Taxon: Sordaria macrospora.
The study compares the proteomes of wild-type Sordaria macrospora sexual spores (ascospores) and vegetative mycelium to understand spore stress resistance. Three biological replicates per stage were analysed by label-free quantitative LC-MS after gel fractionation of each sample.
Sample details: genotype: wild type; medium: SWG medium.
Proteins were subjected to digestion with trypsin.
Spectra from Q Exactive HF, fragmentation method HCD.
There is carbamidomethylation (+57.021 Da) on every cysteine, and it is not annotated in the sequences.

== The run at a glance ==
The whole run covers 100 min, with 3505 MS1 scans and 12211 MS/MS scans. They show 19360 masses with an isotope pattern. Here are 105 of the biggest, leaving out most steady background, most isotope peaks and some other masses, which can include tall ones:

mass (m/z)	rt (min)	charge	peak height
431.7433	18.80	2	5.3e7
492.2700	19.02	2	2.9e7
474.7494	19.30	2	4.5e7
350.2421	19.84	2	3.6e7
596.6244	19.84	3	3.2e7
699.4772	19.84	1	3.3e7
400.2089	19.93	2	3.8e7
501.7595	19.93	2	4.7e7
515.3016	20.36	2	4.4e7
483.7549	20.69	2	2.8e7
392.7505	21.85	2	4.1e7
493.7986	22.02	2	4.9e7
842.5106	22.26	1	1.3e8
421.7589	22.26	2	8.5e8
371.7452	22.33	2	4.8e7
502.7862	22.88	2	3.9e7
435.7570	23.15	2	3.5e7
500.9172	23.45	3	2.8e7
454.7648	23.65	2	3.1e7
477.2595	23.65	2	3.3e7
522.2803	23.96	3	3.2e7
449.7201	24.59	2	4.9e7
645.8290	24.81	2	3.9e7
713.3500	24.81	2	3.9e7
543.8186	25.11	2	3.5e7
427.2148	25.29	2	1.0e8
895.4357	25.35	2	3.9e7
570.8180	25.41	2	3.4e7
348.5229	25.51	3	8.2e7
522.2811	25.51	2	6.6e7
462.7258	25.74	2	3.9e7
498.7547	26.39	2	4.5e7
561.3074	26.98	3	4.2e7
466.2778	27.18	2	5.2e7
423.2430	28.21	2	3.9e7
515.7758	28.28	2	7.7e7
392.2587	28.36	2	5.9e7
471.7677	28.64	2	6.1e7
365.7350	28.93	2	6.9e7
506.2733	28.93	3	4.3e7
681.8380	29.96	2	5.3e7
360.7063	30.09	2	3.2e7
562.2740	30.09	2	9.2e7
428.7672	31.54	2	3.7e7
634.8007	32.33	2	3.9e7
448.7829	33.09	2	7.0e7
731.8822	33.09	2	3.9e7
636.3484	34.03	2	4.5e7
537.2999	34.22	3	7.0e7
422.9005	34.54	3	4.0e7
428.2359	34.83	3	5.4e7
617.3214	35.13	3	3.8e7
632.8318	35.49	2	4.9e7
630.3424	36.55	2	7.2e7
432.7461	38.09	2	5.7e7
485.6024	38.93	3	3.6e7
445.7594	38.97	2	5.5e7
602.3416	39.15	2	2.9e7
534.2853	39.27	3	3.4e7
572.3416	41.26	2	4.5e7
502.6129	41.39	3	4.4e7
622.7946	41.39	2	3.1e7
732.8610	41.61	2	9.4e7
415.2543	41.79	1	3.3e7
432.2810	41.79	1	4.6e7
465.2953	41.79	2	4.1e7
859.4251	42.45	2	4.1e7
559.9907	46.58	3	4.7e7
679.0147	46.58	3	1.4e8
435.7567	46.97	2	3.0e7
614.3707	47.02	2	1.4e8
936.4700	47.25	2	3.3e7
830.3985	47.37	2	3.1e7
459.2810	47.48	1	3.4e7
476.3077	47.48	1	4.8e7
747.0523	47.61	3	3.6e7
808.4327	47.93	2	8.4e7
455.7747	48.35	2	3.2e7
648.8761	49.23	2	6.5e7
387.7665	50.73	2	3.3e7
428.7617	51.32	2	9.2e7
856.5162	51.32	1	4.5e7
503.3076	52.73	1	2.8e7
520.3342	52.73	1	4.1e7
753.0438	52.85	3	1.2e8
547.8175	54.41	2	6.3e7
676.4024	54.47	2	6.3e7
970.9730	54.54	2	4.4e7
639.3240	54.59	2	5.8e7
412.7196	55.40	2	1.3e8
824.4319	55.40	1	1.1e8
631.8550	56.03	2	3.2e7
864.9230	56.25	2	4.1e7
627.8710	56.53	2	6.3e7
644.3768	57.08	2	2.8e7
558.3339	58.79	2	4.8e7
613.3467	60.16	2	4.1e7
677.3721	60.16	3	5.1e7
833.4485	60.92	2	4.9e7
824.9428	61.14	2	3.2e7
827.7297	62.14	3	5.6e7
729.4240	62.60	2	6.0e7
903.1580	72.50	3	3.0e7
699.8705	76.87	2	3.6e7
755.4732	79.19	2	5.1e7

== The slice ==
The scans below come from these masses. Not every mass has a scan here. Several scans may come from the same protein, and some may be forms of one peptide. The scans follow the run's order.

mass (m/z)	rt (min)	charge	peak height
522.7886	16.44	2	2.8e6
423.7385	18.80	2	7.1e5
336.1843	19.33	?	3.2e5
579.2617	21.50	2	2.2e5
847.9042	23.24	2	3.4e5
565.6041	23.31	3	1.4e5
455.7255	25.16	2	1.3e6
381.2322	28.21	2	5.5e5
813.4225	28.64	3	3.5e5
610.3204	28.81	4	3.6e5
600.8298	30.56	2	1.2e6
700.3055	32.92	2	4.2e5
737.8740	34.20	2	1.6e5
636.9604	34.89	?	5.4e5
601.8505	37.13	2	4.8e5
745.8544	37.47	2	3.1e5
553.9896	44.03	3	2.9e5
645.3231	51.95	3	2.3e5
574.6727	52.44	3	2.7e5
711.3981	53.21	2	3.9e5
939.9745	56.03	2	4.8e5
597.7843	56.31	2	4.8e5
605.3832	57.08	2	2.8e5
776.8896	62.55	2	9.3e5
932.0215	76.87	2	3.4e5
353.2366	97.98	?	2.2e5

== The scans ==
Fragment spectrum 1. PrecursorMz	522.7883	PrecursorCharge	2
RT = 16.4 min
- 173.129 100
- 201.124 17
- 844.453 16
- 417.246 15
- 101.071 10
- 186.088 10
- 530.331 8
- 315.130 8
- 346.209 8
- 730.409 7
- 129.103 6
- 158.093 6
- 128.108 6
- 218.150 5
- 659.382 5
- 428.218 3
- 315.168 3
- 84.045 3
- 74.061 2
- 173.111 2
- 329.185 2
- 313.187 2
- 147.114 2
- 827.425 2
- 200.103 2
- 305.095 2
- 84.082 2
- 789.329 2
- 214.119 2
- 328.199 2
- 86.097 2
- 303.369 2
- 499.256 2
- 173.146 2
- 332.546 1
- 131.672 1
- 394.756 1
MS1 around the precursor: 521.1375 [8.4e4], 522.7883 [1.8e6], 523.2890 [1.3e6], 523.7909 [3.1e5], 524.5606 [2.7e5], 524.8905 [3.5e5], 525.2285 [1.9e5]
Suggested sequence: TVNAEIAQAK, 99%
Assigned peaks: 74.061 [a(1)] | 84.045 [imm E-H2O] | 84.082 [imm K-NH3] | 86.097 [imm L/I] | 101.071 [imm Q] | 129.103 [y(1)-H2O] | 147.114 [y(1)] | 158.093 [int NA-CO] | 173.129 [a(2)] | 186.088 [int NA] | 200.103 [int AQ] | 201.124 [b(2)] | 214.119 [int VN] | 218.150 [y(2)] | 313.187 [int IAQ] | 315.130 [int NAE] | 315.168 [b(3)] | 328.199 [y(3)-H2O] | 329.185 [y(3)-NH3] | 346.209 [y(3)] | 417.246 [y(4)] | 428.218 [int NAEI] | 530.331 [y(5)] | 730.409 [y(7)] | 827.425 [b(8)] | 844.453 [y(8)]

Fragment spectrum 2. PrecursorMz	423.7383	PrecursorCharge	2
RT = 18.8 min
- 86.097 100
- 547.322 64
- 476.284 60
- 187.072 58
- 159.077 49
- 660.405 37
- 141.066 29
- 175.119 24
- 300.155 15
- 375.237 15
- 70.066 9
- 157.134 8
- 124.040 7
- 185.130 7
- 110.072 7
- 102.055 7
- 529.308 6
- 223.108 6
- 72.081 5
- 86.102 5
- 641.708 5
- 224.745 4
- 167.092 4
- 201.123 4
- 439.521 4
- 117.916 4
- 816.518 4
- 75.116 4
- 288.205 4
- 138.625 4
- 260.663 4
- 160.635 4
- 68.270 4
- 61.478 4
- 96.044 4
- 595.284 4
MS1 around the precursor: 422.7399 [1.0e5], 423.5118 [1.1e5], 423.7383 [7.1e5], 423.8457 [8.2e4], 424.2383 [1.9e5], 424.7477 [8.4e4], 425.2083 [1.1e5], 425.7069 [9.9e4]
Suggested sequence: GELATSLR, 99%
Assigned peaks: 86.097 [imm L/I] | 102.055 [imm E] | 157.134 [int LA-CO] | 159.077 [a(2)] | 175.119 [y(1)] | 185.130 [int LA] | 187.072 [b(2)] | 201.123 [int SL] | 288.205 [y(2)] | 300.155 [b(3)] | 375.237 [y(3)] | 476.284 [y(4)] | 529.308 [y(5)-H2O] | 547.322 [y(5)] | 660.405 [y(6)]

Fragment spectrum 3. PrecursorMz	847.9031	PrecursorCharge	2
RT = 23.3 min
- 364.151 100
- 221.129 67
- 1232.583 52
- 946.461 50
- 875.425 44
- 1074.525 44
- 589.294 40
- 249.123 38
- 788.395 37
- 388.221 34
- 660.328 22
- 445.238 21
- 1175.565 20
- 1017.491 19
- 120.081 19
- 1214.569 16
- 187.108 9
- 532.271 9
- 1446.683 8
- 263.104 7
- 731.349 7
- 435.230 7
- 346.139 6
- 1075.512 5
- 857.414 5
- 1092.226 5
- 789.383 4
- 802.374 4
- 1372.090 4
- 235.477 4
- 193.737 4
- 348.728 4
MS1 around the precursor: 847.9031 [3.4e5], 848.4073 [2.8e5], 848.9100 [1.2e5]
Suggested sequence: TFDVGTGAASGAAGSGPGSK, 99%
Assigned peaks: 120.081 [imm F] | 221.129 [a(2)] | 249.123 [b(2)] | 263.104 [int FD] | 346.139 [b(3)-H2O] | 364.151 [b(3)] | 388.221 [y(4)] | 445.238 [y(5)] | 532.271 [y(6)] | 589.294 [y(7)] | 660.328 [y(8)] | 731.349 [b(8)-H2O] | 788.395 [y(10)] | 802.374 [b(9)-H2O] | 857.414 [y(11)-H2O] | 875.425 [y(11)] | 946.461 [y(12)] | 1017.491 [y(13)] | 1074.525 [y(14)] | 1175.565 [y(15)] | 1214.569 [y(16)-H2O] | 1232.583 [y(16)] | 1446.683 [y(18)]

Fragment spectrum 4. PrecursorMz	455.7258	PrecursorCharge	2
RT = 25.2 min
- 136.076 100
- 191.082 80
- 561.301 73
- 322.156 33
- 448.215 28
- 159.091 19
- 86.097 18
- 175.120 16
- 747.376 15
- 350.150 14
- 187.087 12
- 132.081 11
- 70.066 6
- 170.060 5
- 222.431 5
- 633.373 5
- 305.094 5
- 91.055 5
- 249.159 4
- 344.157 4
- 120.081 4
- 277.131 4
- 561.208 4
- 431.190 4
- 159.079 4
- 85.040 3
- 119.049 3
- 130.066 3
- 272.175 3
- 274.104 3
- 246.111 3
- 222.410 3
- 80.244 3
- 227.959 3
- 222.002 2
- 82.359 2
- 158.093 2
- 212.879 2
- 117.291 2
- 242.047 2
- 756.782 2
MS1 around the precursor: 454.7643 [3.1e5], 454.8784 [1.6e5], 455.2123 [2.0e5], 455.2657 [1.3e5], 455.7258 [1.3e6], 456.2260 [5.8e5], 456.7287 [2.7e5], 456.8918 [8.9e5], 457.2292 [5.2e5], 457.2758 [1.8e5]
Suggested sequence: unidentified

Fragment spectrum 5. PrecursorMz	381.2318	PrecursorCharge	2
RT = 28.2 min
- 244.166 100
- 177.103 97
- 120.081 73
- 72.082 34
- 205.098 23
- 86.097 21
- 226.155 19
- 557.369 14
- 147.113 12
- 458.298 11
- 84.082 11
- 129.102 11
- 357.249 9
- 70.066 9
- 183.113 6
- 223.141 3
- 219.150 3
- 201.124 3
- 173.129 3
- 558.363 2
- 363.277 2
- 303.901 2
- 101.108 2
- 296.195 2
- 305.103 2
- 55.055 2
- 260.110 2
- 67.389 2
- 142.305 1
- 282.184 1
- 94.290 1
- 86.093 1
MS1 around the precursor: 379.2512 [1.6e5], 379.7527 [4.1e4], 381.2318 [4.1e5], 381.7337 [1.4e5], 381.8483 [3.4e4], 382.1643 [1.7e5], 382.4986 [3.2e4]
Suggested sequence: GFVTLPK, 99%
Assigned peaks: 70.066 [imm P] | 72.082 [imm V] | 84.082 [imm K-NH3] | 86.097 [imm L/I] | 101.108 [imm K] | 120.081 [imm F] | 129.102 [y(1)-H2O] | 147.113 [y(1)] | 173.129 [int VT-CO] | 177.103 [a(2)] | 183.113 [int VT-H2O] | 201.124 [int VT] | 205.098 [b(2)] | 226.155 [y(2)-H2O] | 244.166 [y(2)] | 357.249 [y(3)] | 458.298 [y(4)] | 557.369 [y(5)]

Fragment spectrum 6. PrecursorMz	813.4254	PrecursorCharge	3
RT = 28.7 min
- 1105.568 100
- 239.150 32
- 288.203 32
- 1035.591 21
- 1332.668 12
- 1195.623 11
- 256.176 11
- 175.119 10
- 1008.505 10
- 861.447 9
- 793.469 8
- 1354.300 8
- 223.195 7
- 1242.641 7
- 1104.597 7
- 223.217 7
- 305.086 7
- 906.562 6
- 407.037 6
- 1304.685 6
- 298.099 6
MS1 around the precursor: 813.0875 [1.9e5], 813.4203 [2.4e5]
Suggested sequence: VRPVVNQIECHPFNTQTEIR with an M+1 precursor, 99%
Assigned peaks: 175.119 [y(1)] | 239.150 [b(2)-NH3] | 256.176 [b(2)] | 288.203 [y(2)] | 298.099 [int CH] | 793.469 [b(7)] | 861.447 [y(7)] | 906.562 [b(8)] | 1008.505 [y(8)] | 1035.591 [b(9)] | 1105.568 [y(9)] | 1195.623 [b(10)] | 1242.641 [y(10)] | 1304.685 [a(11)] | 1332.668 [b(11)]

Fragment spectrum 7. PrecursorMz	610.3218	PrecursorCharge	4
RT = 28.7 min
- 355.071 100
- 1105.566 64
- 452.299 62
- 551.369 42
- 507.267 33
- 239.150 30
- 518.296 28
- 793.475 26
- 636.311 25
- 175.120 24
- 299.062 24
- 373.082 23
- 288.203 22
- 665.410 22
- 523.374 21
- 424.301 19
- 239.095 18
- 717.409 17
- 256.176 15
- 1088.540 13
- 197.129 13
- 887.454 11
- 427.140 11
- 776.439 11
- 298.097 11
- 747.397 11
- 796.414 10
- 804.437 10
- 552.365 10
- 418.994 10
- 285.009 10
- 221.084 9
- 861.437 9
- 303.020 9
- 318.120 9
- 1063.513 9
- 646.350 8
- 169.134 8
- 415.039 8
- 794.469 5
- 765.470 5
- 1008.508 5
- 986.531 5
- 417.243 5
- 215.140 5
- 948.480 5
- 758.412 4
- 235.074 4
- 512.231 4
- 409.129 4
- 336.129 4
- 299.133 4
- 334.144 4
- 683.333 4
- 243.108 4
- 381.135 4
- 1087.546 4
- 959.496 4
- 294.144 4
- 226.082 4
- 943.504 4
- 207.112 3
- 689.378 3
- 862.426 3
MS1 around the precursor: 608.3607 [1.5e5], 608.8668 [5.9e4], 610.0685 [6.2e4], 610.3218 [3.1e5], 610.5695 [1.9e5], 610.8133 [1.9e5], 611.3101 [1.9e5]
Suggested sequence: VRPVVNQIECHPFNTQTEIR with an M+1 precursor, 99%
Assigned peaks: 169.134 [int PV-CO] | 175.120 [y(1)] | 197.129 [int PV] | 239.150 [b(2)-NH3] | 243.108 [int NQ] | 256.176 [b(2)] | 288.203 [y(2)] | 298.097 [int CH] | 409.129 [int ECH-H2O] | 417.243 [y(3)] | 424.301 [a(4)] | 427.140 [int ECH] | 452.299 [b(4)] | 518.296 [y(4)] | 523.374 [a(5)] | 551.369 [b(5)] | 646.350 [y(5)] | 665.410 [b(6)] | 747.397 [y(6)] | 765.470 [a(7)] | 776.439 [b(7)-NH3] | 793.475 [b(7)] | 861.437 [y(7)] | 887.454 [b(15)-H2O 2+] | 1008.508 [y(8)] | 1087.546 [y(9)-H2O] | 1088.540 [y(9)-NH3] | 1105.566 [y(9)]

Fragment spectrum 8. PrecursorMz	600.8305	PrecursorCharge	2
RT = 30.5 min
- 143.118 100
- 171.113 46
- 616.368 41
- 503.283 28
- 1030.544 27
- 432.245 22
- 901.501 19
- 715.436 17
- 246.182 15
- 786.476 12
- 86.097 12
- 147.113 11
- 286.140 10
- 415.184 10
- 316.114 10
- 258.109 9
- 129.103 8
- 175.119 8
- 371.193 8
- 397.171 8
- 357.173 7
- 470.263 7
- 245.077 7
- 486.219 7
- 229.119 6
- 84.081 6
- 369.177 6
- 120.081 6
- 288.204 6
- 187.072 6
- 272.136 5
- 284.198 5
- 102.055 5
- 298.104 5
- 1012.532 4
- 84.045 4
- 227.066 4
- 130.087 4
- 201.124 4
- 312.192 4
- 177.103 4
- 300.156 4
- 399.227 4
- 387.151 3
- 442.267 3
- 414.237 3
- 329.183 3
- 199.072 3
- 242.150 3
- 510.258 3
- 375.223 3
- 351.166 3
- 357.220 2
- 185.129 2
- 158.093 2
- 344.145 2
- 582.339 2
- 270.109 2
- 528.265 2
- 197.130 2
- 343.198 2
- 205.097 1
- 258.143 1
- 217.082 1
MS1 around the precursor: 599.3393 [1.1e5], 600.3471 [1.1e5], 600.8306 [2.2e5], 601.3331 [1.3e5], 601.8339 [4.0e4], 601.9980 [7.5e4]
Suggested sequence: AVEDAVLAGEVK, 99%
Assigned peaks: 84.045 [imm E-H2O] | 84.081 [imm K-NH3] | 86.097 [imm L/I] | 102.055 [imm E] | 129.103 [y(1)-H2O] | 130.087 [y(1)-NH3] | 143.118 [a(2)] | 147.113 [y(1)] | 171.113 [b(2)] | 185.129 [int LA] | 187.072 [int DA] | 201.124 [int VE-CO] | 217.082 [int ED-CO] | 227.066 [int ED-H2O] | 229.119 [int VE] | 242.150 [int LAG] | 245.077 [int ED] | 246.182 [y(2)] | 258.109 [int AGE] | 284.198 [int AVL] | 286.140 [int DAV] | 298.104 [int EDA-H2O] | 300.156 [b(3)] | 316.114 [int EDA] | 344.145 [int VED] | 371.193 [int LAGE] | 375.223 [y(3)] | 397.171 [b(4)-H2O] | 399.227 [int DAVL] | 414.237 [y(4)-H2O] | 415.184 [b(4)] | 432.245 [y(4)] | 486.219 [b(5)] | 503.283 [y(5)] | 616.368 [y(6)] | 715.436 [y(7)] | 786.476 [y(8)] | 901.501 [y(9)] | 1012.532 [y(10)-H2O] | 1030.544 [y(10)]

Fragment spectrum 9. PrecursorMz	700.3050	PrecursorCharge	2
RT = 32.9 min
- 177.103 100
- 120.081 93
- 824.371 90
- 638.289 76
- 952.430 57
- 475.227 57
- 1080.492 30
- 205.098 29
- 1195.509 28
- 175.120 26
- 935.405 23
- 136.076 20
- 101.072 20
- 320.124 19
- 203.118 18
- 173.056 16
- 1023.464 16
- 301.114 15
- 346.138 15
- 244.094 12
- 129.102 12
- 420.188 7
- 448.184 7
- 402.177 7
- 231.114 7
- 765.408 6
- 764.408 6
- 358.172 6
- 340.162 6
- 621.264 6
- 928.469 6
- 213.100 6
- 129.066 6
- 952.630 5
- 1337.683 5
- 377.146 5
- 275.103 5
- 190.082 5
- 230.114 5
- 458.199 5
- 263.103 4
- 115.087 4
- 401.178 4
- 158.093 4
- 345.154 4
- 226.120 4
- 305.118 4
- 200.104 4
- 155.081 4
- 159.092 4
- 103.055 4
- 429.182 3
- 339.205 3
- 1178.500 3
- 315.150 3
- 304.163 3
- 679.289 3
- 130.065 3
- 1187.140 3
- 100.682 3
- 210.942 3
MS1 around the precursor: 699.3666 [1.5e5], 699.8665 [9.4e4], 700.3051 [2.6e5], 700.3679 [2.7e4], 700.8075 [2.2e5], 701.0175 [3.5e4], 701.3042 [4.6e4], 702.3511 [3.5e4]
Suggested sequence: GFDGAQWYGNER, 99%
Assigned peaks: 101.072 [imm Q] | 120.081 [imm F] | 129.066 [int GA] | 136.076 [imm Y] | 158.093 [y(1)-NH3] | 159.092 [imm W] | 173.056 [int DG] | 175.120 [y(1)] | 177.103 [a(2)] | 200.104 [int AQ] | 205.098 [b(2)] | 244.094 [int NE] | 263.103 [int FD] | 301.114 [int GNE] | 304.163 [y(2)] | 320.124 [b(3)] | 377.146 [b(4)] | 401.178 [y(3)-NH3] | 420.188 [a(5)] | 448.184 [b(5)] | 458.199 [y(4)-NH3] | 475.227 [y(4)] | 621.264 [y(5)-NH3] | 638.289 [y(5)] | 824.371 [y(6)] | 935.405 [y(7)-NH3] | 952.430 [y(7)] | 1023.464 [y(8)] | 1080.492 [y(9)] | 1195.509 [y(10)]

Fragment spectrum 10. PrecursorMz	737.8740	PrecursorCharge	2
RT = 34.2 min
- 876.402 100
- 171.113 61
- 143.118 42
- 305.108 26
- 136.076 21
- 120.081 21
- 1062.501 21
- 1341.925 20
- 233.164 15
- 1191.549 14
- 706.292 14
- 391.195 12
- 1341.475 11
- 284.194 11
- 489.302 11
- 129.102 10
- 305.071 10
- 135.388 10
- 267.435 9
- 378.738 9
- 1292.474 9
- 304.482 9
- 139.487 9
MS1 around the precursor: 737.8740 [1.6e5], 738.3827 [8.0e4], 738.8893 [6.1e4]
Suggested sequence: AVLESVGIEADSER, 90%
Assigned peaks: 143.118 [a(2)] | 171.113 [b(2)] | 284.194 [b(3)] | 391.195 [y(3)] | 706.292 [y(6)] | 876.402 [y(8)] | 1062.501 [y(10)] | 1191.549 [y(11)]

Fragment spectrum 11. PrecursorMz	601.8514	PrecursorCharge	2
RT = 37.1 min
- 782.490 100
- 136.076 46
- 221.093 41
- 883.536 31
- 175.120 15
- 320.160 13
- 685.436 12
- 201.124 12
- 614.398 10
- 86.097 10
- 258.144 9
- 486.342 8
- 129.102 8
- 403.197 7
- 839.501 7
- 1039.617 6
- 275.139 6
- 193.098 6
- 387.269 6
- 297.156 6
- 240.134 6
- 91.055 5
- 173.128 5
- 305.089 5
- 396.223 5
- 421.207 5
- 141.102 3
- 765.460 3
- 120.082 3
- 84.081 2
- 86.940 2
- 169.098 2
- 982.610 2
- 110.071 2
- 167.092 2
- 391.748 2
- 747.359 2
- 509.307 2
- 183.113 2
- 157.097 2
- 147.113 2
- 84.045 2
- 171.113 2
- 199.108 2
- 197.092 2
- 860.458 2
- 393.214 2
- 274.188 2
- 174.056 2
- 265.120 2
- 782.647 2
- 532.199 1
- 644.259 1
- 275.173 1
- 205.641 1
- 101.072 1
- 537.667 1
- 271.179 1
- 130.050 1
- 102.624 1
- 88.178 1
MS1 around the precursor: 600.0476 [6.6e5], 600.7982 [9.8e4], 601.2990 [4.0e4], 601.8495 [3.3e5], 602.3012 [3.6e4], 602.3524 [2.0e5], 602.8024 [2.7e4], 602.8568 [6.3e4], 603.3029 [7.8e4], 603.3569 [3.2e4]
Suggested sequence: YGVTPAQVLVR, 99%
Assigned peaks: 84.045 [imm Q-NH3] | 86.097 [imm L/I] | 101.072 [imm Q] | 129.102 [int GV-CO] | 136.076 [imm Y] | 141.102 [int PA-CO] | 157.097 [int GV] | 169.098 [int PA] | 171.113 [int TP-CO] | 173.128 [int VT-CO] | 175.120 [y(1)] | 183.113 [int VT-H2O] | 193.098 [a(2)] | 199.108 [int TP] | 201.124 [int VT] | 221.093 [b(2)] | 240.134 [int GVT-H2O] | 258.144 [int GVT] | 274.188 [y(2)] | 297.156 [int PAQ] | 320.160 [b(3)] | 387.269 [y(3)] | 391.748 [y(7) 2+] | 393.214 [a(4)] | 396.223 [int PAQV] | 403.197 [b(4)-H2O] | 421.207 [b(4)] | 486.342 [y(4)] | 509.307 [int PAQVL] | 614.398 [y(5)] | 685.436 [y(6)] | 765.460 [y(7)-NH3] | 782.490 [y(7)] | 883.536 [y(8)] | 982.610 [y(9)] | 1039.617 [y(10)]

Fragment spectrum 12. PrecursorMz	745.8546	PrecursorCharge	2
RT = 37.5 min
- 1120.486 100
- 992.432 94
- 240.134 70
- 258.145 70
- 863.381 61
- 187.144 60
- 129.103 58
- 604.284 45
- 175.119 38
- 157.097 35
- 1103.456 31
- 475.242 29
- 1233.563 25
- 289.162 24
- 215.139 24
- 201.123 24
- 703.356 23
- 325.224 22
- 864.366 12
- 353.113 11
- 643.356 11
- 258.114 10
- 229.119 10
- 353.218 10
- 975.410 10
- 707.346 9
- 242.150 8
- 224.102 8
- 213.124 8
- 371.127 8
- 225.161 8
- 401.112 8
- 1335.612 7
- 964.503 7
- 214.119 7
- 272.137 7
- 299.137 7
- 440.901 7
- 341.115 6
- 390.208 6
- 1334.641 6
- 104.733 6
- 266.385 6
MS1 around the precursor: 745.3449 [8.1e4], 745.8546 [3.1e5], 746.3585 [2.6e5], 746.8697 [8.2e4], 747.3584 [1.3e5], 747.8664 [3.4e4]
Suggested sequence: GVTLQECVEWNR, 99%
Assigned peaks: 129.103 [a(2)] | 157.097 [b(2)] | 175.119 [y(1)] | 187.144 [int TL-CO] | 201.123 [int VT] | 215.139 [int TL] | 229.119 [int VE] | 240.134 [b(3)-H2O] | 242.150 [int LQ] | 258.145 [b(3)] | 272.137 [y(2)-NH3] | 289.162 [y(2)] | 353.218 [b(4)-H2O] | 475.242 [y(3)] | 604.284 [y(4)] | 703.356 [y(5)] | 863.381 [y(6)] | 975.410 [y(7)-NH3] | 992.432 [y(7)] | 1103.456 [y(8)-NH3] | 1120.486 [y(8)] | 1233.563 [y(9)]

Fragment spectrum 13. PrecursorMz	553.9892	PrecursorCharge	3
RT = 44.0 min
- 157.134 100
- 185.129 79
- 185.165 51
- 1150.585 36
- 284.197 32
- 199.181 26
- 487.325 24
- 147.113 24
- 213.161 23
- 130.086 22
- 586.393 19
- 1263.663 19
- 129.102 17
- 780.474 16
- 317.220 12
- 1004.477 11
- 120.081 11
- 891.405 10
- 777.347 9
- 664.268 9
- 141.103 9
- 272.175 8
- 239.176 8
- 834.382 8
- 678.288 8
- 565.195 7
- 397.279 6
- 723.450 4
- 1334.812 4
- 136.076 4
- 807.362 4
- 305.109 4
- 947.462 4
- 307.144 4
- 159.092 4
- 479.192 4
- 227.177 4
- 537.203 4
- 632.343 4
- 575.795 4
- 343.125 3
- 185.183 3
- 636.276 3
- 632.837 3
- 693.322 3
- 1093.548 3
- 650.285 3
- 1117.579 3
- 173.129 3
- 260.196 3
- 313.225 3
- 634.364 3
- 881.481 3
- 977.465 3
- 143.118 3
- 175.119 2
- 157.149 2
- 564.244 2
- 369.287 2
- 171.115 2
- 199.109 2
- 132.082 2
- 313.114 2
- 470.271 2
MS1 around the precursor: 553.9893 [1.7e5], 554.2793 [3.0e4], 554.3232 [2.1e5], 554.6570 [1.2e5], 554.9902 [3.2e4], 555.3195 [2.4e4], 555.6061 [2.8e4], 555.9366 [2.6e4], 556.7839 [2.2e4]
Suggested sequence: LLIGIGLIERDYER, 85%
Assigned peaks: 136.076 [imm Y] | 175.119 [y(1)] | 199.181 [a(2)] | 227.177 [b(2)] | 369.287 [a(4)] | 397.279 [b(4)] | 564.244 [y(4)-H2O] | 575.795 [y(9) 2+] | 632.343 [y(10) 2+] | 1093.548 [y(8)] | 1150.585 [y(9)] | 1263.663 [y(10)]

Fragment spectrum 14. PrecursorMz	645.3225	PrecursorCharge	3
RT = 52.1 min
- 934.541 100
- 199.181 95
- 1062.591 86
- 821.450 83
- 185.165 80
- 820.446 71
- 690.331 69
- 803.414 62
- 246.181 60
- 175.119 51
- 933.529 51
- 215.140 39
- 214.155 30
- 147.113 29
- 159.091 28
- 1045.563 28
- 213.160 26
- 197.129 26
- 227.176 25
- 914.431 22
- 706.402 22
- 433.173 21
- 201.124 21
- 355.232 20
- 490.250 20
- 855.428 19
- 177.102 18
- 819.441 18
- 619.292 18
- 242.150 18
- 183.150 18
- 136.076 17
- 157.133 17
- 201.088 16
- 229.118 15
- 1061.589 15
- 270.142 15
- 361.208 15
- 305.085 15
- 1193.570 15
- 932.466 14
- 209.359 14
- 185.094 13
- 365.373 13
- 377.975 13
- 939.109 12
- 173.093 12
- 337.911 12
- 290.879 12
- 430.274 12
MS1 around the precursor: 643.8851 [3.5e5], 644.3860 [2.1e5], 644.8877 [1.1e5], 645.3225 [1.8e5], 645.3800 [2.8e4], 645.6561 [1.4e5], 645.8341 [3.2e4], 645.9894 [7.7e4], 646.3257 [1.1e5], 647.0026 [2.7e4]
Suggested sequence: LVENADVGGFELAEEDVK, 99%
Assigned peaks: 147.113 [y(1)] | 185.165 [a(2)] | 213.160 [b(2)] | 246.181 [y(2)] | 361.208 [y(3)] | 490.250 [y(4)] | 619.292 [y(5)] | 690.331 [y(6)] | 803.414 [y(7)] | 855.428 [b(9)] | 932.466 [y(8)] | 1193.570 [y(11)]

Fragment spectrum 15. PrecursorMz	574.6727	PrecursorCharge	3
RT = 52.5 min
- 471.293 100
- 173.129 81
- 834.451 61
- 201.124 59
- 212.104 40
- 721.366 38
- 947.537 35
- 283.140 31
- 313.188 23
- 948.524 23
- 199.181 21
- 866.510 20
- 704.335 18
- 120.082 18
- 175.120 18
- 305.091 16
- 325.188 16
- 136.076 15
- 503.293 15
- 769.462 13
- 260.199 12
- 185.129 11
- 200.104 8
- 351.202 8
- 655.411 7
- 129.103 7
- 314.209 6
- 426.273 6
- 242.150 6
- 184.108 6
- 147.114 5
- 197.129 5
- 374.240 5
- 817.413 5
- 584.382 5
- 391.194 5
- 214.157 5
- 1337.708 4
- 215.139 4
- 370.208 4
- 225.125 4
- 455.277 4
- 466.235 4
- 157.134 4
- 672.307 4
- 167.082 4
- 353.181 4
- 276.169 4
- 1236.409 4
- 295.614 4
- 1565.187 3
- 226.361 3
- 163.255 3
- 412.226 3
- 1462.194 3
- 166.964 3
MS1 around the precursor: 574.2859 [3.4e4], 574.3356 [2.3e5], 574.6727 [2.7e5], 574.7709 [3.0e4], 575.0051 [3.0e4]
Suggested sequence: IAQIQSTLPNAIPNLK with an M+1 precursor, 99%
Assigned peaks: 129.103 [y(1)-H2O] | 147.114 [y(1)] | 157.134 [a(2)] | 185.129 [b(2)] | 260.199 [y(2)] | 283.140 [int PNA] | 313.188 [b(3)] | 325.188 [int LPN] | 370.208 [int QIQ] | 374.240 [y(3)] | 426.273 [b(4)] | 471.293 [y(4)] | 584.382 [y(5)] | 655.411 [y(6)] | 769.462 [y(7)] | 866.510 [y(8)]

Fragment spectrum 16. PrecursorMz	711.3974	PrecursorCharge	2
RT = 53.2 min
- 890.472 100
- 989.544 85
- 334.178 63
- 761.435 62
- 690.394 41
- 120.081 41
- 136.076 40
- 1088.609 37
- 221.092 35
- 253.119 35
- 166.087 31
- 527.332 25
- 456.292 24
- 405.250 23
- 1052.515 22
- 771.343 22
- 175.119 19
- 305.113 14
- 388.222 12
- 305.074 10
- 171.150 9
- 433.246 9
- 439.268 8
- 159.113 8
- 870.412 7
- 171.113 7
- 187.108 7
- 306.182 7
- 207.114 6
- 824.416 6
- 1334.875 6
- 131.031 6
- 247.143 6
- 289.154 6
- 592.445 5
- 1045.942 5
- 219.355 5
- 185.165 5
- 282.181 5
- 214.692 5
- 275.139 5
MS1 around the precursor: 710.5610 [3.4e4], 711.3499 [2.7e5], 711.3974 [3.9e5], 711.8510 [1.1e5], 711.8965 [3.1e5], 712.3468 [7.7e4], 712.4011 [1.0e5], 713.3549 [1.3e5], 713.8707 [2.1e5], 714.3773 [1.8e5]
Suggested sequence: YGIVVEAYAPLAR, 99%
Assigned peaks: 136.076 [imm Y] | 171.113 [int GI] | 175.119 [y(1)] | 221.092 [b(2)] | 282.181 [int APL] | 306.182 [a(3)] | 334.178 [b(3)] | 405.250 [a(4)] | 433.246 [b(4)] | 439.268 [y(4)-NH3] | 456.292 [y(4)] | 527.332 [y(5)] | 690.394 [y(6)] | 761.435 [y(7)] | 890.472 [y(8)] | 989.544 [y(9)] | 1088.609 [y(10)]

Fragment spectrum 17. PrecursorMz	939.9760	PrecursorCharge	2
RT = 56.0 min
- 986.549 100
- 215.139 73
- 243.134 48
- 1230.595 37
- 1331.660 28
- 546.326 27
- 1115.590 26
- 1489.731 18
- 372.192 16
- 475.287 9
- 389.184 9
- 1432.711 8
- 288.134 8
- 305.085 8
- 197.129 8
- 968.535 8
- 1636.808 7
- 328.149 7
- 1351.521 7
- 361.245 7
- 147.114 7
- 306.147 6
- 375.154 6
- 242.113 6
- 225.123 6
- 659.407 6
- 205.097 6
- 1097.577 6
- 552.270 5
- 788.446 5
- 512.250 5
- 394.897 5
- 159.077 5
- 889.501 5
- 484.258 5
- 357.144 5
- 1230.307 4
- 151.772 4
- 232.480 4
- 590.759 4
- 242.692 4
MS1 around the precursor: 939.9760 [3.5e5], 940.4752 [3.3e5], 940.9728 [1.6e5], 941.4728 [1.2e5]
Suggested sequence: ELFGTTDEPTELANTIK, 99%
Assigned peaks: 147.114 [y(1)] | 159.077 [int GT] | 205.097 [int FG] | 215.139 [a(2)] | 225.123 [b(2)-H2O] | 243.134 [b(2)] | 328.149 [int EPT] | 361.245 [y(3)] | 372.192 [b(3)-H2O] | 475.287 [y(4)] | 546.326 [y(5)] | 659.407 [y(6)] | 788.446 [y(7)] | 889.501 [y(8)] | 968.535 [y(9)-H2O] | 986.549 [y(9)] | 1097.577 [y(10)-H2O] | 1115.590 [y(10)] | 1331.660 [y(12)] | 1432.711 [y(13)] | 1489.731 [y(14)] | 1636.808 [y(15)]

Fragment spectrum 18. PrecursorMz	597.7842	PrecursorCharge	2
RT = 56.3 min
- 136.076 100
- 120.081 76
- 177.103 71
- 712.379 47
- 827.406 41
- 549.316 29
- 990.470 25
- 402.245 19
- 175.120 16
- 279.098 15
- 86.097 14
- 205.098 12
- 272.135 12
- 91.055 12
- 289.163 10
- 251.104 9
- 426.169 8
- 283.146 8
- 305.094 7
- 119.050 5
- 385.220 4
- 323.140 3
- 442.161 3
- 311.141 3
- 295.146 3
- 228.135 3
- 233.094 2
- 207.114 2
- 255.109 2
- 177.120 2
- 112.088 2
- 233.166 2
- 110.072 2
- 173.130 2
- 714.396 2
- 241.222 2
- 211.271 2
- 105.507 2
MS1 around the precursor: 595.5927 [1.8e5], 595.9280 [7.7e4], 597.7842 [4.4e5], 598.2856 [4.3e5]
Suggested sequence: GFYDYFINR, 99%
Assigned peaks: 86.097 [imm L/I] | 112.088 [imm R-NH3] | 120.081 [imm F] | 136.076 [imm Y] | 175.120 [y(1)] | 177.103 [a(2)] | 205.098 [b(2)] | 228.135 [int IN] | 251.104 [int YD-CO] | 272.135 [y(2)-NH3] | 279.098 [int YD] | 283.146 [int FY-CO] | 289.163 [y(2)] | 311.141 [int FY] | 385.220 [y(3)-NH3] | 402.245 [y(3)] | 426.169 [int FYD] | 442.161 [int YDY] | 549.316 [y(4)] | 712.379 [y(5)] | 827.406 [y(6)] | 990.470 [y(7)]

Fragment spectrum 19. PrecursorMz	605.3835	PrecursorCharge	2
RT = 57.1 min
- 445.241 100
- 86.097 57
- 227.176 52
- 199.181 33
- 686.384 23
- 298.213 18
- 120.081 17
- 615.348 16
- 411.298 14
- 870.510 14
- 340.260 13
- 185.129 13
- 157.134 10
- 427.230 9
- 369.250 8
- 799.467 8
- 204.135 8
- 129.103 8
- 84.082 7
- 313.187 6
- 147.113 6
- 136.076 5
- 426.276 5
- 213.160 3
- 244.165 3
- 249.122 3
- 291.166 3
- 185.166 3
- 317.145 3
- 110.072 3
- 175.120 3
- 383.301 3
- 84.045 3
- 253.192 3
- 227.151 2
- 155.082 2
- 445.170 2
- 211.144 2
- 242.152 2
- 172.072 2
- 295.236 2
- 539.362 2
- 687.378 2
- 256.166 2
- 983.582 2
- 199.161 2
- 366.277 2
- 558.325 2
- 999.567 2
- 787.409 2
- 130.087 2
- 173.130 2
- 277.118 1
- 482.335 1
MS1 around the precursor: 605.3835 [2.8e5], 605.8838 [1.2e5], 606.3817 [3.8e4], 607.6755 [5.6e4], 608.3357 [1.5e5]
Suggested sequence: LLIAIAGIPGSGK, 99%
Assigned peaks: 84.082 [imm K-NH3] | 86.097 [imm L/I] | 129.103 [y(1)-H2O] | 130.087 [y(1)-NH3] | 147.113 [y(1)] | 155.082 [int PG] | 157.134 [int IA-CO] | 185.129 [int IA] | 199.181 [a(2)] | 204.135 [y(2)] | 211.144 [int IP] | 227.176 [b(2)] | 242.152 [int IAG] | 256.166 [int AIA] | 291.166 [y(3)] | 298.213 [int LIA] | 313.187 [int AIAG] | 340.260 [b(3)] | 369.250 [int IAIA] | 383.301 [a(4)] | 411.298 [b(4)] | 427.230 [y(5)-H2O] | 445.241 [y(5)] | 558.325 [y(6)] | 615.348 [y(7)] | 686.384 [y(8)] | 799.467 [y(9)] | 870.510 [y(10)] | 983.582 [y(11)]

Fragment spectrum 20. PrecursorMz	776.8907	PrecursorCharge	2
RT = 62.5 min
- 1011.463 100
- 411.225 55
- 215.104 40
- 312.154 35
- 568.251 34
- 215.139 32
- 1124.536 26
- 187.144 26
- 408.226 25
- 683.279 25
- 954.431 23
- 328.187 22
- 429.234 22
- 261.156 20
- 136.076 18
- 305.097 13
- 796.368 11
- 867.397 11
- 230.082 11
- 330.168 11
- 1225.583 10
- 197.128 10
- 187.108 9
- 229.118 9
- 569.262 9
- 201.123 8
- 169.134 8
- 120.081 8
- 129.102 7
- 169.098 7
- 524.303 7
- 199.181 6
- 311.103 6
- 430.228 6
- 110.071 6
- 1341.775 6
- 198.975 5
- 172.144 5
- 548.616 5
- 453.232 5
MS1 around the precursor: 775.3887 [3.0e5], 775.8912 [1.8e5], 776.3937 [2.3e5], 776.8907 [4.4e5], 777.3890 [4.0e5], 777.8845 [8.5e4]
Suggested sequence: VDLTIGSALDCFGGK, 99%
Assigned peaks: 120.081 [imm F] | 129.102 [y(1)-H2O] | 187.108 [a(2)] | 187.144 [int LT-CO] | 197.128 [int LT-H2O] | 201.123 [int DL-CO] | 215.104 [b(2)] | 215.139 [int LT] | 229.118 [int DL] | 261.156 [y(3)] | 312.154 [int DLT-H2O] | 328.187 [b(3)] | 330.168 [int DLT] | 408.226 [y(4)] | 411.225 [b(4)-H2O] | 429.234 [b(4)] | 524.303 [b(5)-H2O] | 568.251 [y(5)] | 683.279 [y(6)] | 796.368 [y(7)] | 867.397 [y(8)] | 954.431 [y(9)] | 1011.463 [y(10)] | 1124.536 [y(11)] | 1225.583 [y(12)]

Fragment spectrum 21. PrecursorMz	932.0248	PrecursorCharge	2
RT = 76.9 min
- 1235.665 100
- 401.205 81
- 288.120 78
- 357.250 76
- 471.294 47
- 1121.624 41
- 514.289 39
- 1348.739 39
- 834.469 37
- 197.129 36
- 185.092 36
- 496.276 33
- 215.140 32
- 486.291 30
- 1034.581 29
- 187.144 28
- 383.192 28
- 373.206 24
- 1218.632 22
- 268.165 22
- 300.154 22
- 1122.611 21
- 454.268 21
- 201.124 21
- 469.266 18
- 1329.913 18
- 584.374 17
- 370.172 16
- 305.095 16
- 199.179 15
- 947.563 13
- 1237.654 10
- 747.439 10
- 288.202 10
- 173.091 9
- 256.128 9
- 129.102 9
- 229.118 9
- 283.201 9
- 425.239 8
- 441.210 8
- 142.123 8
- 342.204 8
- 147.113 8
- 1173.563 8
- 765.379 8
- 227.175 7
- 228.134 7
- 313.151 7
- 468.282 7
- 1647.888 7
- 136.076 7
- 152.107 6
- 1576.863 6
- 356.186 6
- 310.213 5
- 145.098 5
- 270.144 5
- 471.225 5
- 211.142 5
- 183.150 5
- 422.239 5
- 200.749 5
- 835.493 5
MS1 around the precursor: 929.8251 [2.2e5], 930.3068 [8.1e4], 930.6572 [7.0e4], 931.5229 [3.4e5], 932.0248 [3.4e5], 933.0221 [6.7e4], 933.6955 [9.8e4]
Suggested sequence: LTADLINSSLSYLNPLK with an M+1 precursor, 99%
Assigned peaks: 129.102 [y(1)-H2O] | 136.076 [imm Y] | 145.098 [int TA-CO] | 147.113 [y(1)] | 173.091 [int TA] | 183.150 [int PL-CO] | 187.144 [a(2)] | 197.129 [b(2)-H2O] | 199.179 [int LI-CO] | 201.124 [int SL] | 211.142 [int PL] | 215.140 [b(2)] | 227.175 [int LI] | 228.134 [int IN] | 229.118 [int DL] | 268.165 [b(3)-H2O] | 288.120 [int TAD] | 300.154 [int ADL] | 342.204 [int DLI] | 357.250 [y(3)] | 373.206 [a(4)] | 383.192 [b(4)-H2O] | 401.205 [b(4)] | 454.268 [y(4)-NH3] | 471.294 [y(4)] | 486.291 [a(5)] | 496.276 [b(5)-H2O] | 514.289 [b(5)] | 584.374 [y(5)] | 747.439 [y(6)] | 834.469 [y(7)] | 947.563 [y(8)] | 1034.581 [y(9)] | 1121.624 [y(10)] | 1218.632 [y(11)-NH3] | 1235.665 [y(11)] | 1348.739 [y(12)] | 1576.863 [y(14)] | 1647.888 [y(15)]

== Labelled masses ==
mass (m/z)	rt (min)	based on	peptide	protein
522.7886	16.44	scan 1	TVNAEIAQAK	pyridoxal 5'-phosphate synthase (glutamine hydrolyzing) (A0A8S8ZUG5)
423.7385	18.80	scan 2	GELATSLR	Proteasome subunit beta (A0A8S8ZZJ0)
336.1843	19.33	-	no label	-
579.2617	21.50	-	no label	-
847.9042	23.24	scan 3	TFDVGTGAASGAAGSGPGSK	U2 small nuclear ribonucleoprotein A' (A0A8S9A161)
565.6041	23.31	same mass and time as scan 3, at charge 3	TFDVGTGAASGAAGSGPGSK	U2 small nuclear ribonucleoprotein A' (A0A8S9A161)
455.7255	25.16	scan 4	no label	-
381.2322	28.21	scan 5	GFVTLPK	NADP-dependent oxidoreductase domain-containing protein (A0A8S9A1G3)
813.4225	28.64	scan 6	VRPVVNQIECHPFNTQTEIR with an M+1 precursor	NADP-dependent oxidoreductase domain-containing protein (A0A8S9A1G3)
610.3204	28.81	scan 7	VRPVVNQIECHPFNTQTEIR with an M+1 precursor	NADP-dependent oxidoreductase domain-containing protein (A0A8S9A1G3)
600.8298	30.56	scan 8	AVEDAVLAGEVK	NADP-dependent oxidoreductase domain-containing protein (A0A8S9A1G3)
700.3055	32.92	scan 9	GFDGAQWYGNER	NADP-dependent oxidoreductase domain-containing protein (A0A8S9A1G3)
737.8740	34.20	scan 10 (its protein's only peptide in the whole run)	AVLESVGIEADSER	60S acidic ribosomal protein P2 (A0A8S9A4E6) (rests on one peptide)
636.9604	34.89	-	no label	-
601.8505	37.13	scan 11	YGVTPAQVLVR	NADP-dependent oxidoreductase domain-containing protein (A0A8S9A1G3)
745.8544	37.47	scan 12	GVTLQECVEWNR	Phosphoribosylformimino-5-aminoimidazole carboxamide ribotide isomerase (A0A8S8ZFS5)
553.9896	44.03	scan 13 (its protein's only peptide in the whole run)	LLIGIGLIERDYER	Uncharacterized protein (A0A8S9A7U0) (rests on one peptide)
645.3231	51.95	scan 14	LVENADVGGFELAEEDVK	NADP-dependent oxidoreductase domain-containing protein (A0A8S9A1G3)
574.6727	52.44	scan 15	IAQIQSTLPNAIPNLK with an M+1 precursor	U2 small nuclear ribonucleoprotein A' (A0A8S9A161)
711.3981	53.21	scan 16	YGIVVEAYAPLAR	NADP-dependent oxidoreductase domain-containing protein (A0A8S9A1G3)
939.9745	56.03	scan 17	ELFGTTDEPTELANTIK	U2 small nuclear ribonucleoprotein A' (A0A8S9A161)
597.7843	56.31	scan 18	GFYDYFINR	5-formyltetrahydrofolate cyclo-ligase (A0A8S8ZP10)
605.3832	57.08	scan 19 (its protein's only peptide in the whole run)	LLIAIAGIPGSGK	Phosphoribulokinase/uridine kinase domain-containing protein (A0A8S8ZCX4) (rests on one peptide)
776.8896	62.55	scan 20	VDLTIGSALDCFGGK	Phosphoribosylformimino-5-aminoimidazole carboxamide ribotide isomerase (A0A8S8ZFS5)
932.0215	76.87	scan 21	LTADLINSSLSYLNPLK with an M+1 precursor	U2 small nuclear ribonucleoprotein A' (A0A8S9A161)
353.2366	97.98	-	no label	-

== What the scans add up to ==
- Scans 3, 15, 17 and 21: 4 peptides of U2 small nuclear ribonucleoprotein A' (SMACR_04749, A0A8S9A161). These scans cover residues 3-19, 74-89, 158-174 and 180-199 of its 252 residues.
- Scans 5, 6, 7, 8, 9, 11, 14 and 16: 7 peptides of NADP-dependent oxidoreductase domain-containing protein (SMACR_03933, A0A8S9A1G3). These scans cover residues 50-61, 139-150, 172-191, 197-209, 225-235, 241-247 and 254-271 of its 290 residues.
- Scans 12 and 20: 2 peptides of Phosphoribosylformimino-5-aminoimidazole carboxamide ribotide isomerase (SMACR_02273, A0A8S8ZFS5). These scans cover residues 80-106 of its 108 residues.